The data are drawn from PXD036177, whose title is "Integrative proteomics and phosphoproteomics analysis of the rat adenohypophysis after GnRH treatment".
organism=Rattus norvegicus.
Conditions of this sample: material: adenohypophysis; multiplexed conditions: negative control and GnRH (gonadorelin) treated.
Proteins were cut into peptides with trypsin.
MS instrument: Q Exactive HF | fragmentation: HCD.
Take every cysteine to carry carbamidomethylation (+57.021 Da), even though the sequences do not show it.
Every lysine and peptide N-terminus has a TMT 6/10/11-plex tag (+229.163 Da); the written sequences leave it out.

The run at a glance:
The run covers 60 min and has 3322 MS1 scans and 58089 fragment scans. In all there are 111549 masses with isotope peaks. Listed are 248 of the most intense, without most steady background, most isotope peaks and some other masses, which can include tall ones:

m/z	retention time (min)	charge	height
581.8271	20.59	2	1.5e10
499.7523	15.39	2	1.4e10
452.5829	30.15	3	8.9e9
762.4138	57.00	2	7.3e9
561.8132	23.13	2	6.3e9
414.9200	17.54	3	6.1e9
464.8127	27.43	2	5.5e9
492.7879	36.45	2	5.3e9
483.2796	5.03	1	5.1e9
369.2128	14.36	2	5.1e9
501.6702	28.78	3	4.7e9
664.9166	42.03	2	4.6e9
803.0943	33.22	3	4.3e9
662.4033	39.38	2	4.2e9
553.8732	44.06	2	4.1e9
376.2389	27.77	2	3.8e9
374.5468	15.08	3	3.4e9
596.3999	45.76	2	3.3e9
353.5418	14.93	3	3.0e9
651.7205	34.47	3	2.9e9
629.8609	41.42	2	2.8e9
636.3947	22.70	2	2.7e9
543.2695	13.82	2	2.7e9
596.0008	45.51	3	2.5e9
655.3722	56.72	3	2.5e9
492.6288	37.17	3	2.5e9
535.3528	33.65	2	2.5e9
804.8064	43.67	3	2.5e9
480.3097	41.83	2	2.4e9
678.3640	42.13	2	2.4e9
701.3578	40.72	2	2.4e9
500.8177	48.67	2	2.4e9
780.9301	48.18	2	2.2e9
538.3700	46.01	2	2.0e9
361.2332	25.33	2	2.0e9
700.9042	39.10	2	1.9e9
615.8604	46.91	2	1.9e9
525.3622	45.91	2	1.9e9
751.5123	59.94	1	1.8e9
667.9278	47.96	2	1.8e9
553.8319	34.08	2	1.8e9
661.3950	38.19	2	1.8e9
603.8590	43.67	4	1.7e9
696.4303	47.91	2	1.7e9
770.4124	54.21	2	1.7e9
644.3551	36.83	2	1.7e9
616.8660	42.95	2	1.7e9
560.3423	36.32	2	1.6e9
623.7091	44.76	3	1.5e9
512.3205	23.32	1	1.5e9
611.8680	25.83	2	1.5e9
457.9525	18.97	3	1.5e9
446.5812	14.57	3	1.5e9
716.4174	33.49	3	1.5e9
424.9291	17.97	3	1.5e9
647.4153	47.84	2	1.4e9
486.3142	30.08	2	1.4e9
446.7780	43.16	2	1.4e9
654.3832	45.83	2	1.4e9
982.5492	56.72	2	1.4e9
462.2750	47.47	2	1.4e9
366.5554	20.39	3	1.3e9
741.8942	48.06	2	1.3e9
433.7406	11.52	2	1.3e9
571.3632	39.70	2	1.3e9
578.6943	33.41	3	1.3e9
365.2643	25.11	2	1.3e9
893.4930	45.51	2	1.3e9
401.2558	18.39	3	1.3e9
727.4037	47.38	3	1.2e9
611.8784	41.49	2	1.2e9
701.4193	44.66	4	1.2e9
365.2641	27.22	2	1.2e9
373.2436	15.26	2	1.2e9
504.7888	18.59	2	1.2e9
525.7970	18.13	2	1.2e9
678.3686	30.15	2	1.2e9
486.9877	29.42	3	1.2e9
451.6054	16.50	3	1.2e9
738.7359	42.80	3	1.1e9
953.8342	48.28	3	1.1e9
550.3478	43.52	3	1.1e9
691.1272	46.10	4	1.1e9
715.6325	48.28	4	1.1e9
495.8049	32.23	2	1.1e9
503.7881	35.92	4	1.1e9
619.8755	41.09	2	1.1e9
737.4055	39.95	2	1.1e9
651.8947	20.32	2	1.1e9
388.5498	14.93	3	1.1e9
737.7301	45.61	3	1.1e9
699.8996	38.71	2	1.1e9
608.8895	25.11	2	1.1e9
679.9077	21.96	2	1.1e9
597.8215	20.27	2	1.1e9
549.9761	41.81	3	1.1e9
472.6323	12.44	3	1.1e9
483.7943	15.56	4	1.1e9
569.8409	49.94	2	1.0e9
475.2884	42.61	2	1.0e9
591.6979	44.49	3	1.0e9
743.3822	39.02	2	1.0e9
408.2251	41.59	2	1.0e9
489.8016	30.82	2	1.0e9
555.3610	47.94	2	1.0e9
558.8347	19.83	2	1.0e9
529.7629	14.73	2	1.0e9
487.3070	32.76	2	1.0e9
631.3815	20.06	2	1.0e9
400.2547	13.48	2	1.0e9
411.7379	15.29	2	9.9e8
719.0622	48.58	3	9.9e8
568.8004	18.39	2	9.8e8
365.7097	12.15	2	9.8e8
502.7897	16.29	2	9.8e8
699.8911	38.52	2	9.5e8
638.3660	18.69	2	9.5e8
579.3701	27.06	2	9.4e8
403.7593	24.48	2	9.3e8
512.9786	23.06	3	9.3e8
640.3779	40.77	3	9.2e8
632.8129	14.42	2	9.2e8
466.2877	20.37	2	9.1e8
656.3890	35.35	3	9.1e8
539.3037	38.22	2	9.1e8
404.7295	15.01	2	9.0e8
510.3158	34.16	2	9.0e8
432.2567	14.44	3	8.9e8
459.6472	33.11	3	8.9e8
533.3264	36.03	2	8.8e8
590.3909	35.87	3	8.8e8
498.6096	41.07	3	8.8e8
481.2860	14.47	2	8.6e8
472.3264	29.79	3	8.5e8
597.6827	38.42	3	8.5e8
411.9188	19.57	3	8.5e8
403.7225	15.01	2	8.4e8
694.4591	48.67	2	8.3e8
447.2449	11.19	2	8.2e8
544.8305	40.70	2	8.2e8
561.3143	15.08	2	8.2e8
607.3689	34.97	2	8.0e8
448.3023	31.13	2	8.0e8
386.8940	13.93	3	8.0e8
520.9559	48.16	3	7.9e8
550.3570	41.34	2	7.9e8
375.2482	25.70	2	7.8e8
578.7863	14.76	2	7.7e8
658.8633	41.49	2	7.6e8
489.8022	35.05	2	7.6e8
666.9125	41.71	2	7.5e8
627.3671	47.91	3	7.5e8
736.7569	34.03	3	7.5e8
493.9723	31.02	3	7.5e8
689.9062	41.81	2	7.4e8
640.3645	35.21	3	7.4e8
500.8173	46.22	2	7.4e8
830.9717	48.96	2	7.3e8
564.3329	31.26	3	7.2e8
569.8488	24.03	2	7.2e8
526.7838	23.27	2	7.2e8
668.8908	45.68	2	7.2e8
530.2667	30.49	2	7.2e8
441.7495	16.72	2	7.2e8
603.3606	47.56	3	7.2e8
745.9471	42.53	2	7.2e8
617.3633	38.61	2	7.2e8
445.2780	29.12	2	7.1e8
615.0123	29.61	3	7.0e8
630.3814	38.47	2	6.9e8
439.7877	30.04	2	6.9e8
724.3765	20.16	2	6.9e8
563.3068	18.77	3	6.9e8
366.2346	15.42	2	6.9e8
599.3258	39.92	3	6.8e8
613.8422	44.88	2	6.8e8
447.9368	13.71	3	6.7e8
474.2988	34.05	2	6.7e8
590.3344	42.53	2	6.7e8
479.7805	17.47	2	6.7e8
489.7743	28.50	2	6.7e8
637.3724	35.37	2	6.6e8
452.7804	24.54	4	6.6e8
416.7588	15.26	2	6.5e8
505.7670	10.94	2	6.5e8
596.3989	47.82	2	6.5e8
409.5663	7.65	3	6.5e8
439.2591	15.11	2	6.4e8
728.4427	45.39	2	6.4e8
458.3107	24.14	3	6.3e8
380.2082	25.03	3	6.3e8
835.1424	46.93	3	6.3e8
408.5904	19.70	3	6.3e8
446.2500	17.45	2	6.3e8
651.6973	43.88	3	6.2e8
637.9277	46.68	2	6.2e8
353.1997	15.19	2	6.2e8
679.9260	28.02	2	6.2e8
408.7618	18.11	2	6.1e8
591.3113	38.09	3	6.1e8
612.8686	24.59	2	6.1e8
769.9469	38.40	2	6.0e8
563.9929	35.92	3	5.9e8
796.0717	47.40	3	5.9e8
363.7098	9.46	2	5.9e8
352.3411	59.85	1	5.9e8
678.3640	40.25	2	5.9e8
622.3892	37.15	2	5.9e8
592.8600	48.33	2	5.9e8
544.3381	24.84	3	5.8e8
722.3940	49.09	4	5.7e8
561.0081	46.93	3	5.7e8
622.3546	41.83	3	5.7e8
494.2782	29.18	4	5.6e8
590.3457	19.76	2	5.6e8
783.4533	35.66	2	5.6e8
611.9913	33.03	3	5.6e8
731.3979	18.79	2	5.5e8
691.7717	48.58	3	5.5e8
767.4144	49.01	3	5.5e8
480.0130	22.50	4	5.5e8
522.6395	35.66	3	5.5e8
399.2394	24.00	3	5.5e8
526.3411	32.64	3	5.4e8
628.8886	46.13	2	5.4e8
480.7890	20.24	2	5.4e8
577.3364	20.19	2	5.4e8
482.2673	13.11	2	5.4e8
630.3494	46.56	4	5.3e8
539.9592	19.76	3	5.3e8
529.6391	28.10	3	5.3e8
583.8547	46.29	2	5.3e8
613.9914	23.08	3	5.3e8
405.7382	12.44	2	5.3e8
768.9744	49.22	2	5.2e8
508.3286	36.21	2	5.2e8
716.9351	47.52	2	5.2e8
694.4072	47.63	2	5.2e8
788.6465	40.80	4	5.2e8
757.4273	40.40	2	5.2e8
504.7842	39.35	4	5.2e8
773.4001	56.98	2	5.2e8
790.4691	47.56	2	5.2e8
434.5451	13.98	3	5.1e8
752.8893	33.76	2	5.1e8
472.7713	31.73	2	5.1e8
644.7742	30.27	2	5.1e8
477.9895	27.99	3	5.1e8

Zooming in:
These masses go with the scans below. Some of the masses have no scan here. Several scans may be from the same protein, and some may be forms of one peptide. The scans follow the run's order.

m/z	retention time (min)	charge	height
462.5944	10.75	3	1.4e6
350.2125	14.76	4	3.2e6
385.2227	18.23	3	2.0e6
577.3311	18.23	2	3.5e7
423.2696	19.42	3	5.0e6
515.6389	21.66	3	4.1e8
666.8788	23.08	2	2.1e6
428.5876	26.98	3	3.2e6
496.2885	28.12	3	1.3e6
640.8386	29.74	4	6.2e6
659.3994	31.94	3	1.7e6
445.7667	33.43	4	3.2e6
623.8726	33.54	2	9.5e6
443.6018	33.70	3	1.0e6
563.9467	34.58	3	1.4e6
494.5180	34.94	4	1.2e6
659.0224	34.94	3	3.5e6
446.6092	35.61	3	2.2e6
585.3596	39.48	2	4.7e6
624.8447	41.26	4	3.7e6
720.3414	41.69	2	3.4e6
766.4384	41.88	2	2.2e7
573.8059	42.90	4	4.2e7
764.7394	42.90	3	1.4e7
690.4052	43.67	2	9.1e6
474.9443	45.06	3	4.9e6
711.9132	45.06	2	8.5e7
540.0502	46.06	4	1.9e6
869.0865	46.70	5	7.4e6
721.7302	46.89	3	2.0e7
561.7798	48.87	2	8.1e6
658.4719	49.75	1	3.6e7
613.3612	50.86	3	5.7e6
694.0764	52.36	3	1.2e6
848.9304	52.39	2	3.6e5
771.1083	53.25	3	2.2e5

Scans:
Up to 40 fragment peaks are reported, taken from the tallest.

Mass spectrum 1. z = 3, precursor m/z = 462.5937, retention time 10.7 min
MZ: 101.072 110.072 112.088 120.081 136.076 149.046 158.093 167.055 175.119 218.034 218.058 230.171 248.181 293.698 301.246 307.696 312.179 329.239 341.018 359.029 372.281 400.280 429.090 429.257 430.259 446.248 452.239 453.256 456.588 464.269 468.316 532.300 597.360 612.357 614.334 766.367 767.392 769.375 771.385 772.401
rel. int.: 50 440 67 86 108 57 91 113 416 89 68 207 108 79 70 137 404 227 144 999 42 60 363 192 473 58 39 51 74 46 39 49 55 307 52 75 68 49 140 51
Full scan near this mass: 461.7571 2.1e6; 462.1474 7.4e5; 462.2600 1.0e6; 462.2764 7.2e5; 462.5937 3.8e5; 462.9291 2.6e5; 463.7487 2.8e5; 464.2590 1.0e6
Proposed peptides: {"RVEPSQHFR with an M+1 precursor": "30%", "something unlisted": "70%"}
Source protein: Lamina-associated polypeptide 2, isoform beta (Tmpo, Q62733), if the peptide is right
Fragment ions: 101.072 is Q immonium; 110.072 is H immonium; 112.088 is R-NH3 immonium; 120.081 is F immonium; 158.093 is y1-NH3; 175.119 is y1; 230.171 is cleaved tag; 307.696 is b3^2+; 456.588 is precursor-NH3^3+; 468.316 is b2-NH3; 532.300 is b7^2+; 597.360 is b3-NH3; 771.385 is y6

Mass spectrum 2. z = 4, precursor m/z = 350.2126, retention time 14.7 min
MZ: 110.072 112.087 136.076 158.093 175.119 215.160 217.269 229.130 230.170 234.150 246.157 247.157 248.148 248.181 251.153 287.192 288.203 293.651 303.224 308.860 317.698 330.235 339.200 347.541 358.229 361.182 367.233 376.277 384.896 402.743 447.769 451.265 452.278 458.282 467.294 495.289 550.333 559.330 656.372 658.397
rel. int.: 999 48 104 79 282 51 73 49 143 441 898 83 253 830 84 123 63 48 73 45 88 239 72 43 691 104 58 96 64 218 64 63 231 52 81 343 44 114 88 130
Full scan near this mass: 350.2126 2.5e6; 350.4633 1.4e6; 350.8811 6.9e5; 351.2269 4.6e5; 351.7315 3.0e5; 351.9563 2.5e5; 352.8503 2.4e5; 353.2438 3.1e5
Proposed peptides: unidentified

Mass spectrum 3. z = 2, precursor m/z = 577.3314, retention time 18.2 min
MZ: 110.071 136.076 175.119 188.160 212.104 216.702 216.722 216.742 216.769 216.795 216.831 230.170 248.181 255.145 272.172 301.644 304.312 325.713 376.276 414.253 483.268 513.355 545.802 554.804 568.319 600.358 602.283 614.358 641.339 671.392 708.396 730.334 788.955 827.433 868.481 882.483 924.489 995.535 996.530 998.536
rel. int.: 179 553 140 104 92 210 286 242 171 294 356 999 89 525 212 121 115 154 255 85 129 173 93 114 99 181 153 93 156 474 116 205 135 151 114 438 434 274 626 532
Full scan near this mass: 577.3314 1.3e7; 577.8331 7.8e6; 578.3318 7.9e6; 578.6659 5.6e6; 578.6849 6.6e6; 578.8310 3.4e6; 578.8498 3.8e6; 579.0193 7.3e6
Proposed peptides: {"PSVSAPNPR": "99%"}
Source protein: Valine--tRNA ligase (Vars1, Q04462)
Fragment ions: 175.119 is y1; 230.170 is cleaved tag; 255.145 is y2-NH3; 272.172 is y2; 414.253 is b2; 483.268 is y4; 568.319 is precursor-H2O^2+; 600.358 is b4; 641.339 is y6; 671.392 is b5; 827.433 is y8; 882.483 is b7

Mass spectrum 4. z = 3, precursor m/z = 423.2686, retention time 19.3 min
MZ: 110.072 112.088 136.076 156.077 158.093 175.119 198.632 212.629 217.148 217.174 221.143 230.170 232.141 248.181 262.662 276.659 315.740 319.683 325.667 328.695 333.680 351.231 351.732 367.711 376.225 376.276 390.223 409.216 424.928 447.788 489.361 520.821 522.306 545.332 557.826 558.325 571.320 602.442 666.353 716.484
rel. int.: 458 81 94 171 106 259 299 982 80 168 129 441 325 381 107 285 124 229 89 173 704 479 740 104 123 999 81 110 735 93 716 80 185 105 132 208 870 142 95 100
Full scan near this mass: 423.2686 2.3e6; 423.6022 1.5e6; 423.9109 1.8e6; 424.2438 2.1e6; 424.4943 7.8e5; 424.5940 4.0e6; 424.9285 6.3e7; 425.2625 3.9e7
Proposed peptides: {"QGHNLLK": "95%"}
Source protein: Amine oxidase (Q7TP38)
Fragment ions: 110.072 is H immonium; 230.170 is cleaved tag; 276.659 is b3^2+; 333.680 is b4^2+; 376.276 is y1; 390.223 is b5^2+; 489.361 is y2; 602.442 is y3; 666.353 is b4; 716.484 is y4

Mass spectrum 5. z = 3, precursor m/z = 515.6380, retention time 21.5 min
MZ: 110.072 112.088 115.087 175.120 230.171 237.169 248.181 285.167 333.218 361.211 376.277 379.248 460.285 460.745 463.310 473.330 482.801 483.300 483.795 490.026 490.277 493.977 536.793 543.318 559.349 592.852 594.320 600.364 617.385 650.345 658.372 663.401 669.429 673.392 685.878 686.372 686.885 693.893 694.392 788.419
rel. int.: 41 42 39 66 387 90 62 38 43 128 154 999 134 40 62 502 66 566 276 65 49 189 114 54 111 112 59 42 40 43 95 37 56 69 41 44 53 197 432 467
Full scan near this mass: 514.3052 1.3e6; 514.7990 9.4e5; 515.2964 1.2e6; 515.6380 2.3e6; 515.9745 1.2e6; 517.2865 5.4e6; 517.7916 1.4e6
Proposed peptides: {"MVSHSELRK": "85%", "something unlisted": "15%"}
Source protein: Phosphoserine phosphatase (Psph, Q5M819)
Fragment ions: 110.072 is H immonium; 112.088 is R-NH3 immonium; 230.171 is cleaved tag; 333.218 is a1; 361.211 is b1; 376.277 is y1; 460.285 is b2; 543.318 is y7^2+; 592.852 is y8^2+

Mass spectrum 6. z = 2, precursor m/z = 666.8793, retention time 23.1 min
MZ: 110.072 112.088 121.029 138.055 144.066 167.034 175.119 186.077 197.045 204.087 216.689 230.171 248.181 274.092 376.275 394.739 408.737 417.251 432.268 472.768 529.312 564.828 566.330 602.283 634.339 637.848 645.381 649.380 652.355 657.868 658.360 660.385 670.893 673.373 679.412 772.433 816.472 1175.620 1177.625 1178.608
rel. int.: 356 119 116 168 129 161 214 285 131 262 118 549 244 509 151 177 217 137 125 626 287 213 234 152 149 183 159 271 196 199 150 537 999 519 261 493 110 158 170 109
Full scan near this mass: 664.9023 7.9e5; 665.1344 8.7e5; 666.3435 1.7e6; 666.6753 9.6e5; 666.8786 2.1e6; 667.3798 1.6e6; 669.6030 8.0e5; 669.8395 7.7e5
Proposed peptides: {"GSLGEPPPPPR": "60%", "something unlisted": "40%"}
Source protein: C-Jun-amino-terminal kinase-interacting protein 1 (Mapk8ip1, Q9R237), if the peptide is right
Fragment ions: 112.088 is R-NH3 immonium; 175.119 is y1; 230.171 is cleaved tag; 645.381 is a5; 657.868 is precursor-H2O^2+; 658.360 is precursor-NH3^2+; 660.385 is y6; 673.373 is b5

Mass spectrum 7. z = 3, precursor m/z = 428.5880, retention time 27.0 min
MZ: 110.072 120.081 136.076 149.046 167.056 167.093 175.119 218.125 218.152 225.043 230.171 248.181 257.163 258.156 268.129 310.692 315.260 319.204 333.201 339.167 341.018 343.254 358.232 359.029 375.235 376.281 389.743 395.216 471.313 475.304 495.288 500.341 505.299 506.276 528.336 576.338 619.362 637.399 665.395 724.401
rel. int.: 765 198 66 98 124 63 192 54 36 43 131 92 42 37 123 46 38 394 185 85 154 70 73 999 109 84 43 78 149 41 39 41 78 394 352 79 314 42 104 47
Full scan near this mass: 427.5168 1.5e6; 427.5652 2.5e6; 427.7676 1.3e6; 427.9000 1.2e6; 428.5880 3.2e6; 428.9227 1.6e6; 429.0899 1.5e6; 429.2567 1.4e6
Proposed peptides: {"LQGHLMTVR": "99%"}
Source protein: Thrombomodulin (Thbd, O35370)
Fragment ions: 110.072 is H immonium; 175.119 is y1; 230.171 is cleaved tag; 257.163 is y2-NH3; 315.260 is a1; 333.201 is b4^2+; 343.254 is b1; 375.235 is y3; 389.743 is b5^2+; 471.313 is b2; 500.341 is a3; 506.276 is y4; 528.336 is b3; 619.362 is y5; 637.399 is a4; 665.395 is b4

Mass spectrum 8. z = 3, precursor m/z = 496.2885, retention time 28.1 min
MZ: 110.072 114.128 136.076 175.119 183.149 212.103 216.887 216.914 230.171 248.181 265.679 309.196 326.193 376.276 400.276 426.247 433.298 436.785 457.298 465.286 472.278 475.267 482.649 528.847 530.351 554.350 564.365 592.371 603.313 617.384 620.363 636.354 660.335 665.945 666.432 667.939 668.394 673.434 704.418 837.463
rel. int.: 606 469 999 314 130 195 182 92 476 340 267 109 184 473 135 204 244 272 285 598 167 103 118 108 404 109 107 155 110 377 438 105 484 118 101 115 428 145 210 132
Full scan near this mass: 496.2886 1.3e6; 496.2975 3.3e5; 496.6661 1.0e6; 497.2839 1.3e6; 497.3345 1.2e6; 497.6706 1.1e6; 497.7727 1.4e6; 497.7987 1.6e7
Proposed peptides: {"NQMGPISPGK": "99%"}
Source protein: Family with sequence similarity 120 member C (Fam120c, A0A8I6A052)
Fragment ions: 230.171 is cleaved tag; 265.679 is y3^2+; 309.196 is y4^2+; 376.276 is y1; 433.298 is y2; 530.351 is y3; 603.313 is b3; 617.384 is y4; 660.335 is b4

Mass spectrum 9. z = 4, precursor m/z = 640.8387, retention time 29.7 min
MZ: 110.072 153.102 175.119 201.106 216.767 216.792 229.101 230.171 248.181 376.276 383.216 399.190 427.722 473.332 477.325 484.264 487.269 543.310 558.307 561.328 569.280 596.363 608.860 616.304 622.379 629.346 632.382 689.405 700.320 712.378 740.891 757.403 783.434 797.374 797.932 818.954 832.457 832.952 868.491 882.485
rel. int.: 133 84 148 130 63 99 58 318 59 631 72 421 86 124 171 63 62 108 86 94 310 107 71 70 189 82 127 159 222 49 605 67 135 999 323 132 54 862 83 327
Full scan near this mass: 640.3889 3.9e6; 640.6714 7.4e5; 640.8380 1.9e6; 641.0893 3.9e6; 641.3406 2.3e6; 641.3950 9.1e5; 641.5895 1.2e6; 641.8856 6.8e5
Proposed peptides: {"QEAAQLDRPGQGIAVPMGEAHR": "99%"}
Source protein: Solute carrier family 38 member 10 (Slc38a10, E9PT23)
Fragment ions: 110.072 is H immonium; 175.119 is y1; 201.106 is int PM-CO; 229.101 is int PM; 230.171 is cleaved tag; 383.216 is y3; 399.190 is y7^2+; 487.269 is b2; 558.307 is b3; 569.280 is y5; 629.346 is b4; 700.320 is y6; 712.378 is b11^2+; 740.891 is b12^2+; 757.403 is b5; 797.374 is y7; 832.952 is b14^2+; 882.485 is b15^2+

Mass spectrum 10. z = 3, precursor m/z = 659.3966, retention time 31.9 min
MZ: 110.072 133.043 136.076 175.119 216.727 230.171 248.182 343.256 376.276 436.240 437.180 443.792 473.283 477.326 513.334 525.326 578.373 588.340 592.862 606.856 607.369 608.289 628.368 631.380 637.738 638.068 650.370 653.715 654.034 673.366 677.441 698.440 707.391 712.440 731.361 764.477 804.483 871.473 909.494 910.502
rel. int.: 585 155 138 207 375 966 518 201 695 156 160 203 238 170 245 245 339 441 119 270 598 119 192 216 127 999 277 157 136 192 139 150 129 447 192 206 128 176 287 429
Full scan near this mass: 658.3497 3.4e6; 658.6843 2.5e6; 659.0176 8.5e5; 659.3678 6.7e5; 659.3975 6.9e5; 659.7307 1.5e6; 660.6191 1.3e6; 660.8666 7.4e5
Proposed peptides: {"KAVEYYSVTTK": "99%"}
Source protein: Family with sequence similarity 120 member C (Fam120c, A0A8I6A052)
Fragment ions: 136.076 is Y immonium; 230.171 is cleaved tag; 376.276 is y1; 443.792 is b4^2+; 477.326 is y2; 525.326 is b5^2+; 578.373 is y3; 606.856 is b6^2+; 650.370 is b7^2+; 653.715 is precursor-NH3^3+; 677.441 is y4; 764.477 is y5

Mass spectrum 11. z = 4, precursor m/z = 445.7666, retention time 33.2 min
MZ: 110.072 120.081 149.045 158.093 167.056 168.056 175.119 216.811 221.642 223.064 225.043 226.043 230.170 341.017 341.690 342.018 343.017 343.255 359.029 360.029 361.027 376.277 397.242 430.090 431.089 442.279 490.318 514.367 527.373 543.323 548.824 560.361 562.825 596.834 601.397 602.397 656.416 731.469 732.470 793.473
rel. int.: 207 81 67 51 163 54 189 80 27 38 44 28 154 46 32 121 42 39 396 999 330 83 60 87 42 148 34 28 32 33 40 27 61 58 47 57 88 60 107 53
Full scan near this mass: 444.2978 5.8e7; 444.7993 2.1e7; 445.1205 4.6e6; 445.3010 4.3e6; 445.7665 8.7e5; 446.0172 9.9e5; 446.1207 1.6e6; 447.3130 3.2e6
Proposed peptides: {"LLAEHPPHLTPGIR": "99%"}
Source protein: Phosphoserine phosphatase (Psph, Q5M819)
Fragment ions: 110.072 is H immonium; 158.093 is y1-NH3; 175.119 is y1; 221.642 is y4^2+; 230.170 is cleaved tag; 343.255 is b1; 397.242 is b5^2+; 442.279 is y4; 527.373 is b3; 543.323 is y5; 562.825 is b8^2+; 656.416 is b4; 793.473 is b5

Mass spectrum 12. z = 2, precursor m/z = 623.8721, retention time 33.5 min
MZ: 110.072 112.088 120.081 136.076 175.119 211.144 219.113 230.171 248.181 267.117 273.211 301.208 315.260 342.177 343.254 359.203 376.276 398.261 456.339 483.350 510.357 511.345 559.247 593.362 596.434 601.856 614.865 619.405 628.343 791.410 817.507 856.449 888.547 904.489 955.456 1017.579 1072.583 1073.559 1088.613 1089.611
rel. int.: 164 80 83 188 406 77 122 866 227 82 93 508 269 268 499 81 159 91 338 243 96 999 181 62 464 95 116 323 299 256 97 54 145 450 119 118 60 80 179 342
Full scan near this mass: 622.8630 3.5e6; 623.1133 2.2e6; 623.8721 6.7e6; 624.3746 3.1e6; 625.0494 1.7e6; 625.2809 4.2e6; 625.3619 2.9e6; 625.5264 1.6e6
Proposed peptides: {"IIYPTAPSR": "99%"}
Source protein: palmitoyl-protein hydrolase (Lyplal1, D3ZFS7)
Fragment ions: 112.088 is R-NH3 immonium; 136.076 is Y immonium; 175.119 is y1; 230.171 is cleaved tag; 315.260 is a1; 342.177 is y3-NH3; 343.254 is b1; 359.203 is y3; 456.339 is b2; 614.865 is precursor-H2O^2+; 619.405 is b3; 628.343 is y6; 791.410 is y7; 817.507 is b5; 888.547 is b6; 904.489 is y8

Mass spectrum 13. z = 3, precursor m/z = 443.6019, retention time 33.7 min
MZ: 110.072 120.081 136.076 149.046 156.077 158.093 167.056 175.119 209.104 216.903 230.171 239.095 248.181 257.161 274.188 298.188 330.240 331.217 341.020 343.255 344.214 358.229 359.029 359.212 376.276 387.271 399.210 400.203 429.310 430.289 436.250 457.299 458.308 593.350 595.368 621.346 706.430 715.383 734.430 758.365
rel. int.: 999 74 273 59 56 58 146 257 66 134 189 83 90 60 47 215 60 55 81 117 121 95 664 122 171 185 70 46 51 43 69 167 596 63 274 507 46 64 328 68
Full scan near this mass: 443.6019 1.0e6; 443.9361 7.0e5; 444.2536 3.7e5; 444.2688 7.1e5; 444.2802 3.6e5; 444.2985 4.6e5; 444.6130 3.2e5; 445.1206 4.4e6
Proposed peptides: {"EVYLHAIVR": "99%"}
Source protein: Valine--tRNA ligase (Vars1, Q04462)
Fragment ions: 110.072 is H immonium; 136.076 is Y immonium; 158.093 is y1-NH3; 175.119 is y1; 209.104 is int HA; 230.171 is cleaved tag; 257.161 is y2-NH3; 274.188 is y2; 298.188 is y5^2+; 331.217 is a1; 359.212 is b1; 387.271 is y3; 430.289 is a2; 436.250 is b5^2+; 458.308 is y4; 593.350 is a3; 595.368 is y5; 621.346 is b3; 706.430 is a4; 734.430 is b4

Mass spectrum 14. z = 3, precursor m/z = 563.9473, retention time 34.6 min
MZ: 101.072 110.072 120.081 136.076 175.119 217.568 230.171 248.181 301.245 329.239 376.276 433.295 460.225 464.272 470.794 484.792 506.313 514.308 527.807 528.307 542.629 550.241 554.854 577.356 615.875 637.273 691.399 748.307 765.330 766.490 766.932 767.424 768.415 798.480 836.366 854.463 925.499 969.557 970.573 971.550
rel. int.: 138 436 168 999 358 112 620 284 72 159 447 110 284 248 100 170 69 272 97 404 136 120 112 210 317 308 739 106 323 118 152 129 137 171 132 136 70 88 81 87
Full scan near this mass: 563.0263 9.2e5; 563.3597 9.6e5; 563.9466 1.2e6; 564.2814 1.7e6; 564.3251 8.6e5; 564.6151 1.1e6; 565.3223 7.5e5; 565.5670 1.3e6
Proposed peptides: {"SFLNYAQSSQCR": "99%"}
Source protein: Protein MEMO1 (Memo1, Q4QQR9)
Fragment ions: 101.072 is Q immonium; 120.081 is F immonium; 136.076 is Y immonium; 175.119 is y1; 230.171 is cleaved tag; 464.272 is b2; 550.241 is y4; 577.356 is b3; 637.273 is y5; 691.399 is b4; 748.307 is y6-NH3; 765.330 is y6; 836.366 is y7; 854.463 is b5; 925.499 is b6

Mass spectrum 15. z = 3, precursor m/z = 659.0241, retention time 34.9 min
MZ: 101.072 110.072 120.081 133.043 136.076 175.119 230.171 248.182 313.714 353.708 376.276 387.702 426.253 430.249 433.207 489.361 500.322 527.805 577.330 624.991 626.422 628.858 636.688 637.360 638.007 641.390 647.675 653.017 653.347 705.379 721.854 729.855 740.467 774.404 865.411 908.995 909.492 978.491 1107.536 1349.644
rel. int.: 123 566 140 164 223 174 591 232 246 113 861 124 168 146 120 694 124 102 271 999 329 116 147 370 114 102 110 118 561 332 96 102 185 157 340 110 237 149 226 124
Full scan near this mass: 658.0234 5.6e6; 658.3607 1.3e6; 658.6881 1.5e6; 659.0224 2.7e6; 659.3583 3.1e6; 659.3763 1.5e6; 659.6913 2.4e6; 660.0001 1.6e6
Proposed peptides: {"AEFQCLEQNHLK": "99%"}
Source protein: RB1-inducible coiled-coil protein 1 (Rb1cc1, D3ZHK4)
Fragment ions: 101.072 is Q immonium; 110.072 is H immonium; 120.081 is F immonium; 133.043 is C(cam) immonium; 230.171 is cleaved tag; 313.714 is y3^2+; 376.276 is y1; 426.253 is y5-NH3^2+; 430.249 is b2; 489.361 is y2; 577.330 is b3; 626.422 is y3; 653.017 is precursor-H2O^3+; 653.347 is precursor-NH3^3+; 705.379 is b4; 740.467 is y4; 865.411 is b5; 978.491 is b6; 1107.536 is b7; 1349.644 is b9

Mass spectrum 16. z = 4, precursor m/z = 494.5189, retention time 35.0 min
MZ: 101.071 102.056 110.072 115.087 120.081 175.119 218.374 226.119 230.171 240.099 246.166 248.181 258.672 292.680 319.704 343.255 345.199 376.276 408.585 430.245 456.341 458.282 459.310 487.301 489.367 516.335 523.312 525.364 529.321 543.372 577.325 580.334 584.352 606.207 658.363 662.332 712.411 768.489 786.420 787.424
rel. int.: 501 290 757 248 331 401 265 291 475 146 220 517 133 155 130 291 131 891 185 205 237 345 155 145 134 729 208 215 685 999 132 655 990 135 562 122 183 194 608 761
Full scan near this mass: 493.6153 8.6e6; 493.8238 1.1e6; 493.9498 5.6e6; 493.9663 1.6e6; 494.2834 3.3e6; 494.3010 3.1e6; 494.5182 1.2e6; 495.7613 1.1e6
Same neutral mass as scan 15, in a different charge state and at about the same time. The peaks in common include that scan's b2, b3, y1 and y2.
Proposed peptides: {"AEFQCLEQNHLK": "90%"}
Source protein: RB1-inducible coiled-coil protein 1 (Rb1cc1, D3ZHK4)
Fragment ions: 101.071 is Q immonium; 102.056 is E immonium; 110.072 is H immonium; 120.081 is F immonium; 230.171 is cleaved tag; 376.276 is y1; 430.245 is b2; 489.367 is y2; 577.325 is b3
Looks chimeric with: DIAEQLGM(ox)K, 3+, precursor 493.62. Ions: 458.282 is b2; 523.312 is y2; 529.321 is b3; 580.334 is y3; 658.363 is b4; 786.420 is b5

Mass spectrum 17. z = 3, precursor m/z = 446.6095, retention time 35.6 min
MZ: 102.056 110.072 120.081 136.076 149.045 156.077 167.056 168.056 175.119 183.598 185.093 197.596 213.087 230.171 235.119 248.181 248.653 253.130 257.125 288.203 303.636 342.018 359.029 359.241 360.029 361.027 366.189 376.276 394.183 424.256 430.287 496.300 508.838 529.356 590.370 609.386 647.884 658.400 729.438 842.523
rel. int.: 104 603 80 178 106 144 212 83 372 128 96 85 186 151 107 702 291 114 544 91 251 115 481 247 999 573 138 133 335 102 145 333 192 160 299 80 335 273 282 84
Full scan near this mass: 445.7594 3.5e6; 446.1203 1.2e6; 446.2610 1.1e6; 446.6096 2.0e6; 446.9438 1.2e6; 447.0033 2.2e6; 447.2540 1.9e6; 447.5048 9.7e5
Proposed peptides: {"VTVEALHALR": "99%"}
Source protein: Rpgrip1-like (Rpgrip1l, A0ABK0L5P7)
Fragment ions: 102.056 is E immonium; 110.072 is H immonium; 175.119 is y1; 230.171 is cleaved tag; 248.653 is y4^2+; 288.203 is y2; 359.241 is y3; 430.287 is b2; 496.300 is y4; 529.356 is b3; 609.386 is y5; 658.400 is b4; 729.438 is b5; 842.523 is b6

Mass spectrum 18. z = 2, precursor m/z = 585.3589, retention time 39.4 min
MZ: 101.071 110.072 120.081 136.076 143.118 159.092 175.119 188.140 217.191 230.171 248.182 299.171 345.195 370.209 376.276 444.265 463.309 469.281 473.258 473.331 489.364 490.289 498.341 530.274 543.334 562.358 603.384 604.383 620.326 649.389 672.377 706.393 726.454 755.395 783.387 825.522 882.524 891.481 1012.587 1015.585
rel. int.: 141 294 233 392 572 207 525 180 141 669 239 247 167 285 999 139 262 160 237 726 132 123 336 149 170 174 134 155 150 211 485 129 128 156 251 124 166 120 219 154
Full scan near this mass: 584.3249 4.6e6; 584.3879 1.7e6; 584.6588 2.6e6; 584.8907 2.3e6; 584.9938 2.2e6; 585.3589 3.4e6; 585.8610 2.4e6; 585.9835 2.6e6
Proposed peptides: {"DVVEPLLR": "99%"}
Source protein: Valine--tRNA ligase (Vars1, Q04462)
Fragment ions: 175.119 is y1; 230.171 is cleaved tag; 345.195 is b1; 444.265 is b2; 498.341 is y4; 543.334 is b3; 672.377 is b4; 726.454 is y6; 825.522 is y7; 882.524 is b6

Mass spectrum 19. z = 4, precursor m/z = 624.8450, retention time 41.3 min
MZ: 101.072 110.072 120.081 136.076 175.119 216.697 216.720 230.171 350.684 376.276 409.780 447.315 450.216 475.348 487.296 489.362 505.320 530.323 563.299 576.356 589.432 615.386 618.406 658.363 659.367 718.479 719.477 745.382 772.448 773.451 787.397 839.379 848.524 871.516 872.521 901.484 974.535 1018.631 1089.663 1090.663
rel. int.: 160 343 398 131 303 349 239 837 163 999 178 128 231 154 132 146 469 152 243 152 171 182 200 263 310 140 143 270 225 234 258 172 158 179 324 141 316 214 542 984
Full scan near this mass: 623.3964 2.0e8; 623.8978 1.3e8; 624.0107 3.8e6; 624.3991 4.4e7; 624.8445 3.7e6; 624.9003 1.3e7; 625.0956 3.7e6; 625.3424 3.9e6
Proposed peptides: {"AELDSVTALHHQAFEIEK": "90%"}
Source protein: RB1-inducible coiled-coil protein 1 (Rb1cc1, D3ZHK4)
Fragment ions: 101.072 is Q immonium; 110.072 is H immonium; 120.081 is F immonium; 230.171 is cleaved tag; 376.276 is y1; 505.320 is y2; 618.406 is y3; 658.363 is b4

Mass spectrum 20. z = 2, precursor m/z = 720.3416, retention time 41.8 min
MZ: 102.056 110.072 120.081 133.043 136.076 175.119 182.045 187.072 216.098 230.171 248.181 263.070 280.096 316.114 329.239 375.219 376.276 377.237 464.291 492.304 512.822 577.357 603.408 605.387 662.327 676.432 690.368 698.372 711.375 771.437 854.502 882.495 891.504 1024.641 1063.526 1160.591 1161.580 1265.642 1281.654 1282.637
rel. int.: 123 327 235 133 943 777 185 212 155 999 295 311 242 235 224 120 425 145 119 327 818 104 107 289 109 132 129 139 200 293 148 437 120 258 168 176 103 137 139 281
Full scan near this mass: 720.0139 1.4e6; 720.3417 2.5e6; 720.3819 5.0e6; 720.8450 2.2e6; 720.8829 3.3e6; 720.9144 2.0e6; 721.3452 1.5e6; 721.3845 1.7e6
Proposed peptides: {"VYINYYDM(ox)N": "99%"}
Source protein: Macrophage migration inhibitory factor (Mif, P30904)
Fragment ions: 136.076 is Y immonium; 216.098 is y2-CH4SO; 230.171 is cleaved tag; 263.070 is y2-NH3; 280.096 is y2; 329.239 is b1; 492.304 is b2; 605.387 is b3; 854.502 is a5; 882.495 is b5; 1160.591 is b7

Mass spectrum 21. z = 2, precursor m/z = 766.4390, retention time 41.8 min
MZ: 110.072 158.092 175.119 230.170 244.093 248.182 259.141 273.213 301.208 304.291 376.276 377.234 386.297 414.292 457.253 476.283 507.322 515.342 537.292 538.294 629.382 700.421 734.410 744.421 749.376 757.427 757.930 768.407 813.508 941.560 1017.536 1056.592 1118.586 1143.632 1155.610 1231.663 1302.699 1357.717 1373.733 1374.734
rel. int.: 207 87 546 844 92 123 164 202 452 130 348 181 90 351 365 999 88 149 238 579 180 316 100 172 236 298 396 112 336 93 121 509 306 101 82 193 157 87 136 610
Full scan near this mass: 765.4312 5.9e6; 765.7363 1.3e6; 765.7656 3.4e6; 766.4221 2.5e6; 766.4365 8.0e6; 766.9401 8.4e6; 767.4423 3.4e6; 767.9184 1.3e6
Proposed peptides: {"ALTNAIQDSLTR": "99%"}
Source protein: Valine--tRNA ligase (Vars1, Q04462)
Fragment ions: 158.092 is y1-NH3; 175.119 is y1; 230.170 is cleaved tag; 244.093 is int QD; 259.141 is y2-NH3; 273.213 is a1; 301.208 is b1; 386.297 is a2; 414.292 is b2; 476.283 is y4; 515.342 is b3; 629.382 is b4; 700.421 is b5; 757.427 is precursor-H2O^2+; 757.930 is precursor-NH3^2+; 813.508 is b6; 941.560 is b7; 1017.536 is y9; 1056.592 is b8; 1118.586 is y10; 1143.632 is b9; 1231.663 is y11

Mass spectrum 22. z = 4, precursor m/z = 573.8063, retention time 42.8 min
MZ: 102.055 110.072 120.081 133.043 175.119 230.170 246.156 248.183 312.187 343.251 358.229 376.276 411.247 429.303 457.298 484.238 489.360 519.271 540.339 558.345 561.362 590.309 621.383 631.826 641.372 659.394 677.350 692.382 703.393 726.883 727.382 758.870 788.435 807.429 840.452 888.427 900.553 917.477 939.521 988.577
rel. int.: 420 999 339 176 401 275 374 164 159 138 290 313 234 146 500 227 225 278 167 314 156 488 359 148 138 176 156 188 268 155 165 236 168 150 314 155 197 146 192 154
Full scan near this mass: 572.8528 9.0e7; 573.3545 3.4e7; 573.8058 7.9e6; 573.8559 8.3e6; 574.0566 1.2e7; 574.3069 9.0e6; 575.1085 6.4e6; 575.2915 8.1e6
Proposed peptides: {"AGVTTEEIDHAVHLACIAR": "99%"}
Source protein: Methionine aminopeptidase (Metap1, D3ZE72)
Fragment ions: 102.055 is E immonium; 110.072 is H immonium; 133.043 is C(cam) immonium; 175.119 is y1; 230.170 is cleaved tag; 246.156 is y2; 358.229 is b2; 429.303 is a3; 457.298 is b3; 519.271 is y4; 540.339 is b4-H2O; 558.345 is b4; 590.309 is y5; 631.826 is y11^2+; 659.394 is b5; 677.350 is b11^2+; 703.393 is y6; 726.883 is b12^2+; 727.382 is b12^2+ isotope; 788.435 is b6; 840.452 is y7; 917.477 is b7; 939.521 is y8

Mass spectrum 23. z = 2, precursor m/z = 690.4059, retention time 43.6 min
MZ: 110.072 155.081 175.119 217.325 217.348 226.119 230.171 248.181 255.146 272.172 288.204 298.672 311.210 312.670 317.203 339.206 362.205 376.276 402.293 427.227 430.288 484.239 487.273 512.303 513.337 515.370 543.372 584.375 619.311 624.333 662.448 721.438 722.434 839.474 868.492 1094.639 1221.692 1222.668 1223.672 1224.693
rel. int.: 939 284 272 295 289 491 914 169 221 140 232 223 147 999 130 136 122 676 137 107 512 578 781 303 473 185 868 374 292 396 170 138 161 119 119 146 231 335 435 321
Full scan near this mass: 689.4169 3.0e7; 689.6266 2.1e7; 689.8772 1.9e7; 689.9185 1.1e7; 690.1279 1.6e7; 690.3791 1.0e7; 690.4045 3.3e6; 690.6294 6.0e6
Proposed peptides: unidentified

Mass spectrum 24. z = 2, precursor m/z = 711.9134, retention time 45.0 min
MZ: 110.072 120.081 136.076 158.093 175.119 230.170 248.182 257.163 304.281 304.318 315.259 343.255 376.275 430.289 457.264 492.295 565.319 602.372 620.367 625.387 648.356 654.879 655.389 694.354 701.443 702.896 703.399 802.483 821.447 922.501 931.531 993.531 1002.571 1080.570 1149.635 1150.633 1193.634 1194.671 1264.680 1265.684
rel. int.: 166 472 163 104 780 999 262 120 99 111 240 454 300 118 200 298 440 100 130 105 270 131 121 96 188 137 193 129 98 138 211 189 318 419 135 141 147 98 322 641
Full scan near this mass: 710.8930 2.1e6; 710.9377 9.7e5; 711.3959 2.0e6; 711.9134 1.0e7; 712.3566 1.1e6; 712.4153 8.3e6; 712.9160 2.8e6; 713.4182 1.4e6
Proposed peptides: {"LSATVTEAFVR": "99%"}
Source protein: Valine--tRNA ligase (Vars1, Q04462)
Fragment ions: 120.081 is F immonium; 158.093 is y1-NH3; 175.119 is y1; 230.170 is cleaved tag; 257.163 is y2-NH3; 315.259 is a1; 343.255 is b1; 430.289 is b2; 492.295 is y4; 602.372 is b4; 701.443 is b5; 703.399 is precursor-NH3^2+; 802.483 is b6; 821.447 is y7; 922.501 is y8; 931.531 is b7; 993.531 is y9; 1002.571 is b8; 1080.570 is y10; 1149.635 is b9; 1150.633 is b9 isotope

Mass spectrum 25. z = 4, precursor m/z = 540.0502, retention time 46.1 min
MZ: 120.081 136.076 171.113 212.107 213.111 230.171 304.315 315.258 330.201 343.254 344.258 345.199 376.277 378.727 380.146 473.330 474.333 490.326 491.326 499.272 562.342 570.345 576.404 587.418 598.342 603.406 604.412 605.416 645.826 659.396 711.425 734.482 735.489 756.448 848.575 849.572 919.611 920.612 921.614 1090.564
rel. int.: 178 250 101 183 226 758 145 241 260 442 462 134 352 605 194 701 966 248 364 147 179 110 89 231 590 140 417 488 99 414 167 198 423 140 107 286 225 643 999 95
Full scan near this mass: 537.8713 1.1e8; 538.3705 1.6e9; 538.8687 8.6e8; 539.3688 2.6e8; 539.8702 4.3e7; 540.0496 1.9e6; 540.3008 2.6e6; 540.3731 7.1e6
Proposed peptides: {"DPGVITYDLPTPPGEK": "90%"}
Source protein: Valine--tRNA ligase (Vars1, Q04462)
Fragment ions: 136.076 is Y immonium; 230.171 is cleaved tag; 330.201 is y4^2+; 345.199 is b1; 376.277 is y1; 378.727 is y5^2+; 380.146 is int TYD; 499.272 is b3; 562.342 is y3; 570.345 is a4; 598.342 is b4; 659.396 is y4; 711.425 is b5; 756.448 is y5; 1090.564 is b8

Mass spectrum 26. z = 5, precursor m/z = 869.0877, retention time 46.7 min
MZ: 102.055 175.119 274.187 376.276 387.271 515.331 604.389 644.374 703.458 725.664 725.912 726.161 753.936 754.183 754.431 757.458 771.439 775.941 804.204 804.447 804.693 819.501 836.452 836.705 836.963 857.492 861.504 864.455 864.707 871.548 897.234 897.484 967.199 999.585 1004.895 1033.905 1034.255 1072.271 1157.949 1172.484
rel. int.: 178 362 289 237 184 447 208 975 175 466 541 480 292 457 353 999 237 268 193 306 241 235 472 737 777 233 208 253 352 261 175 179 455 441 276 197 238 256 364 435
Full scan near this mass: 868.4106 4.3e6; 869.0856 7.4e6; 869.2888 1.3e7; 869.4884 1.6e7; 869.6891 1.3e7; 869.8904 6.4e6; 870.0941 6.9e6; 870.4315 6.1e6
Proposed peptides: {"KTDKPRPEDKDDLDVTELSNEELLEQLVR": "90%"}
Source protein: Lamina-associated polypeptide 2, isoform beta (Tmpo, Q62733)
Fragment ions: 102.055 is E immonium; 175.119 is y1; 274.187 is y2; 387.271 is y3; 515.331 is y4; 644.374 is y5; 757.458 is y6; 857.492 is b14^3+; 999.585 is y8; 1004.895 is b18^3+; 1157.949 is b22^3+

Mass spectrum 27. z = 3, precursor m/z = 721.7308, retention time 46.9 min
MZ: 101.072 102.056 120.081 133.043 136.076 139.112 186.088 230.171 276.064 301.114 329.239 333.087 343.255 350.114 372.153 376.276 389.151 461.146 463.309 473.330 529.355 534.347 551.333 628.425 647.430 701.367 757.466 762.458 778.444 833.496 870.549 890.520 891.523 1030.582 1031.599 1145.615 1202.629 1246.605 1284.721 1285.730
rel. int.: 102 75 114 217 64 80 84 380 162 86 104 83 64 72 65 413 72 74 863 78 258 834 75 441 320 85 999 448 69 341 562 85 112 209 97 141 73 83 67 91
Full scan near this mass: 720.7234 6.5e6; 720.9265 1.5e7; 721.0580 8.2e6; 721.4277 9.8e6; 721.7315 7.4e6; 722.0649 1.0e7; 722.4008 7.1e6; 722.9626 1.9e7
Proposed peptides: {"VSLVELCDGQADLASK": "99%"}
Source protein: Family with sequence similarity 120 member C (Fam120c, A0A8I6A052)
Fragment ions: 101.072 is Q immonium; 102.056 is E immonium; 133.043 is C(cam) immonium; 186.088 is int GQ; 230.171 is cleaved tag; 276.064 is int CD; 301.114 is int DGQ; 329.239 is b1; 333.087 is int CDG; 372.153 is int DGQA; 376.276 is y1; 389.151 is int LCD; 461.146 is int CDGQ; 463.309 is y2; 529.355 is b3; 534.347 is y3; 628.425 is b4; 647.430 is y4; 757.466 is b5; 762.458 is y5; 833.496 is y6; 870.549 is b6; 1030.582 is b7; 1145.615 is b8; 1202.629 is b9

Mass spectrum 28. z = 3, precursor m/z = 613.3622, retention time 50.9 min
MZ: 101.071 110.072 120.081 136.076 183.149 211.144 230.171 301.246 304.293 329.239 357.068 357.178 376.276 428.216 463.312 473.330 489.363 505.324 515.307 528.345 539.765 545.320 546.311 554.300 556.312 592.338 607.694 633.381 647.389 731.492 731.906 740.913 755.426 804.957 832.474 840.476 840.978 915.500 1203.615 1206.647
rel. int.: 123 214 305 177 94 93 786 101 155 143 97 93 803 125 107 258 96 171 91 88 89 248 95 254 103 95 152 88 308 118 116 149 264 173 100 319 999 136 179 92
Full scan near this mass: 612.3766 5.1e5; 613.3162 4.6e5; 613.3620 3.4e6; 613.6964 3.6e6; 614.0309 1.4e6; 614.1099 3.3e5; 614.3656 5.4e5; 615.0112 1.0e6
Proposed peptides: {"VSEQGLIEILEK, carrying a sodium ion in place of a proton (+21.982 Da) at an undetermined site": "40%", "something unlisted": "60%"}
Source protein: Programmed cell death 5 (Pdcd5, A0ABK0M823), if the peptide is right
Fragment ions: 101.071 is Q immonium; 230.171 is cleaved tag; 301.246 is a1; 329.239 is b1; 376.276 is y1; 428.216 is int EQGL; 505.324 is y2; 545.320 is b3; 607.694 is precursor-NH3^3+; 647.389 is y9^2+; 731.492 is y4; 755.426 is y11^2+

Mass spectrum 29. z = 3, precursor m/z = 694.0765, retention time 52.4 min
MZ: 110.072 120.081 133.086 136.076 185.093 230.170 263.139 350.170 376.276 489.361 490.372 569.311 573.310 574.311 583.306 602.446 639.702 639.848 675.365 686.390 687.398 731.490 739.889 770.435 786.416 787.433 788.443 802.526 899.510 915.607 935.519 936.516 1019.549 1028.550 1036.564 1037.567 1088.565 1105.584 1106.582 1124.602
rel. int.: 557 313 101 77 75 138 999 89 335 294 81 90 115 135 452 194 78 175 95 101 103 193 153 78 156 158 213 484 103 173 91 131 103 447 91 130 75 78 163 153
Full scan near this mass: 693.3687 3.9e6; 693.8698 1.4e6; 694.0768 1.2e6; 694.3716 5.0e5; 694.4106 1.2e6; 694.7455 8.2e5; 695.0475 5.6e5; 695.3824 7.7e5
Proposed peptides: {"GQIEELEHLAEILK": "99%"}
Source protein: Rpgrip1-like (Rpgrip1l, A0ABK0L5P7)
Fragment ions: 110.072 is H immonium; 230.170 is cleaved tag; 376.276 is y1; 489.361 is y2; 583.306 is b8^2+; 602.446 is y3; 639.848 is b9^2+; 675.365 is b10^2+; 731.490 is y4; 739.889 is b11^2+; 786.416 is b5; 787.433 is b12-H2O^2+; 802.526 is y5; 899.510 is b6; 915.607 is y6; 1028.550 is b7

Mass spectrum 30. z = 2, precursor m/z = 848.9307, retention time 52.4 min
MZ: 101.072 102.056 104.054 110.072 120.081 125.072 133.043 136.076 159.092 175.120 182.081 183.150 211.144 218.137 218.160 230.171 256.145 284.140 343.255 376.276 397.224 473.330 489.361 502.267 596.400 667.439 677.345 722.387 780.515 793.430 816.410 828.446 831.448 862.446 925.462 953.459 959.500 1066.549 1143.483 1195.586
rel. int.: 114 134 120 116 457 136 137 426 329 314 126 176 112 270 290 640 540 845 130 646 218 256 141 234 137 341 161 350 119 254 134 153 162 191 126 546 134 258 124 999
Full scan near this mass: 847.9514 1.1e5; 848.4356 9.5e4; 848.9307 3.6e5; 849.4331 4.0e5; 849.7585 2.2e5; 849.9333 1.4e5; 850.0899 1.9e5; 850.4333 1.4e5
Proposed peptides: {"TLYDACIEPWLS": "90%"}
Source protein: Lysosomal thioesterase PPT2 (Ppt2, O70489)
Fragment ions: 102.056 is E immonium; 133.043 is C(cam) immonium; 136.076 is Y immonium; 159.092 is W immonium; 230.171 is cleaved tag; 397.224 is int PWL; 502.267 is y4; 722.387 is b4; 793.430 is b5; 925.462 is a6; 953.459 is b6; 1066.549 is b7; 1195.586 is b8

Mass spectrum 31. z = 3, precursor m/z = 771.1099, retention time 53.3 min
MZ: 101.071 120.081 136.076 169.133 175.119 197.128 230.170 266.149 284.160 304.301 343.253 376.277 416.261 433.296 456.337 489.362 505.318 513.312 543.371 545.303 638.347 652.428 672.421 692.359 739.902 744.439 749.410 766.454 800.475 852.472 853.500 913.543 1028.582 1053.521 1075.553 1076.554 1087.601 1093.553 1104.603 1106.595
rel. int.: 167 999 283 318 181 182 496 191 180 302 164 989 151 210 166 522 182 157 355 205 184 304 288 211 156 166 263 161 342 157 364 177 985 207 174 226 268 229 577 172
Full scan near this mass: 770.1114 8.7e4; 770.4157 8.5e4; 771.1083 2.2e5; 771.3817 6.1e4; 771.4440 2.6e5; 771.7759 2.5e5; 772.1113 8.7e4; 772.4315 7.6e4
Proposed peptides: {"SIIEQLDPVSFSNYLK": "90%"}
Source protein: Protein MEMO1 (Memo1, Q4QQR9)
Fragment ions: 101.071 is Q immonium; 120.081 is F immonium; 136.076 is Y immonium; 169.133 is int PV-CO; 197.128 is int PV; 230.170 is cleaved tag; 266.149 is int PVS-H2O; 284.160 is int PVS; 376.277 is y1; 489.362 is y2; 543.371 is b3; 652.428 is y3; 672.421 is b4; 766.454 is y4; 800.475 is b5; 853.500 is y5; 913.543 is b6; 1028.582 is b7; 1087.601 is y7

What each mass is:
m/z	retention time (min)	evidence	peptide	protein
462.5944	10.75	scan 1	RVEPSQHFR with an M+1 precursor (only a guess)	Tmpo, if the peptide is right
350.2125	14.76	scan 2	unknown	-
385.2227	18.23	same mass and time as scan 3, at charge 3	PSVSAPNPR	Vars1
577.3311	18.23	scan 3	PSVSAPNPR	Vars1
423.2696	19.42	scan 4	QGHNLLK	Amine oxidase (Q7TP38)
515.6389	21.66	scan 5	MVSHSELRK	Psph
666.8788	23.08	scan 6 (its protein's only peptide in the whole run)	GSLGEPPPPPR (uncertain)	Mapk8ip1, if the peptide is right (rests on one peptide)
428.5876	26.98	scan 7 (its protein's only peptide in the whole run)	LQGHLMTVR	Thbd (rests on one peptide)
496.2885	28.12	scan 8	NQMGPISPGK	Fam120c
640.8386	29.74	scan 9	QEAAQLDRPGQGIAVPMGEAHR	Slc38a10
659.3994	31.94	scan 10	KAVEYYSVTTK	Fam120c
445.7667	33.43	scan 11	LLAEHPPHLTPGIR	Psph
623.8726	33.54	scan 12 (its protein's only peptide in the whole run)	IIYPTAPSR	Lyplal1 (rests on one peptide)
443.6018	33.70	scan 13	EVYLHAIVR	Vars1
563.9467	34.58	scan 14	SFLNYAQSSQCR	Memo1
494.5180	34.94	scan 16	AEFQCLEQNHLK	Rb1cc1
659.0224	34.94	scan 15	AEFQCLEQNHLK	Rb1cc1
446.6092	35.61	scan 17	VTVEALHALR	Rpgrip1l
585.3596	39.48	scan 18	DVVEPLLR	Vars1
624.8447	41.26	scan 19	AELDSVTALHHQAFEIEK	Rb1cc1
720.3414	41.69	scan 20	VYINYYDM(ox)N	Mif
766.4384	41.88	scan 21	ALTNAIQDSLTR	Vars1
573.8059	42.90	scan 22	AGVTTEEIDHAVHLACIAR	Metap1
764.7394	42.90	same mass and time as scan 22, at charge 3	AGVTTEEIDHAVHLACIAR	Metap1
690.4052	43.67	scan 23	unknown	-
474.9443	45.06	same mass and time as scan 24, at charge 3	LSATVTEAFVR	Vars1
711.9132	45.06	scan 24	LSATVTEAFVR	Vars1
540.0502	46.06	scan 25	DPGVITYDLPTPPGEK	Vars1
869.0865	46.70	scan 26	KTDKPRPEDKDDLDVTELSNEELLEQLVR	Tmpo
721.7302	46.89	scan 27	VSLVELCDGQADLASK	Fam120c
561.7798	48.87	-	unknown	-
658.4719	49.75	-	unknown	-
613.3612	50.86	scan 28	VSEQGLIEILEK with a sodium ion in place of a proton (+21.982 Da); the site is not settled (only a guess)	Pdcd5, if the peptide is right
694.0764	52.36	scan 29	GQIEELEHLAEILK	Rpgrip1l
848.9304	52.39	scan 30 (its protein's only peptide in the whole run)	TLYDACIEPWLS	Ppt2 (rests on one peptide)
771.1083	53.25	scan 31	SIIEQLDPVSFSNYLK	Memo1

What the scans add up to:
- Scans 3, 13, 18, 21, 24 and 25: 6 peptides of Valine--tRNA ligase (Vars1, Q04462). These scans cover residues 274-289, 326-334, 355-366, 451-461, 668-675 and 848-856 of its 1264 residues.
- Scans 5 and 11: 2 peptides of Phosphoserine phosphatase (Psph, Q5M819). These scans cover residues 1-9 and 79-92 of its 225 residues.
- Scans 8, 10 and 27: 3 peptides of Family with sequence similarity 120 member C (Fam120c, A0A8I6A052). These scans cover residues 532-542, 568-577 and 1003-1018 of its 1229 residues.
- Scans 14 and 31: 2 peptides of Protein MEMO1 (Memo1, Q4QQR9). These scans cover residues 222-237 and 269-280 of its 297 residues.
- Scans 15, 16 and 19: 2 peptides of RB1-inducible coiled-coil protein 1 (Rb1cc1, D3ZHK4). These scans cover residues 974-985 and 1149-1166 of its 1588 residues.
- Scans 17 and 29: 2 peptides of Rpgrip1-like (Rpgrip1l, A0ABK0L5P7). These scans cover residues 220-233 and 1247-1256 of its 1268 residues.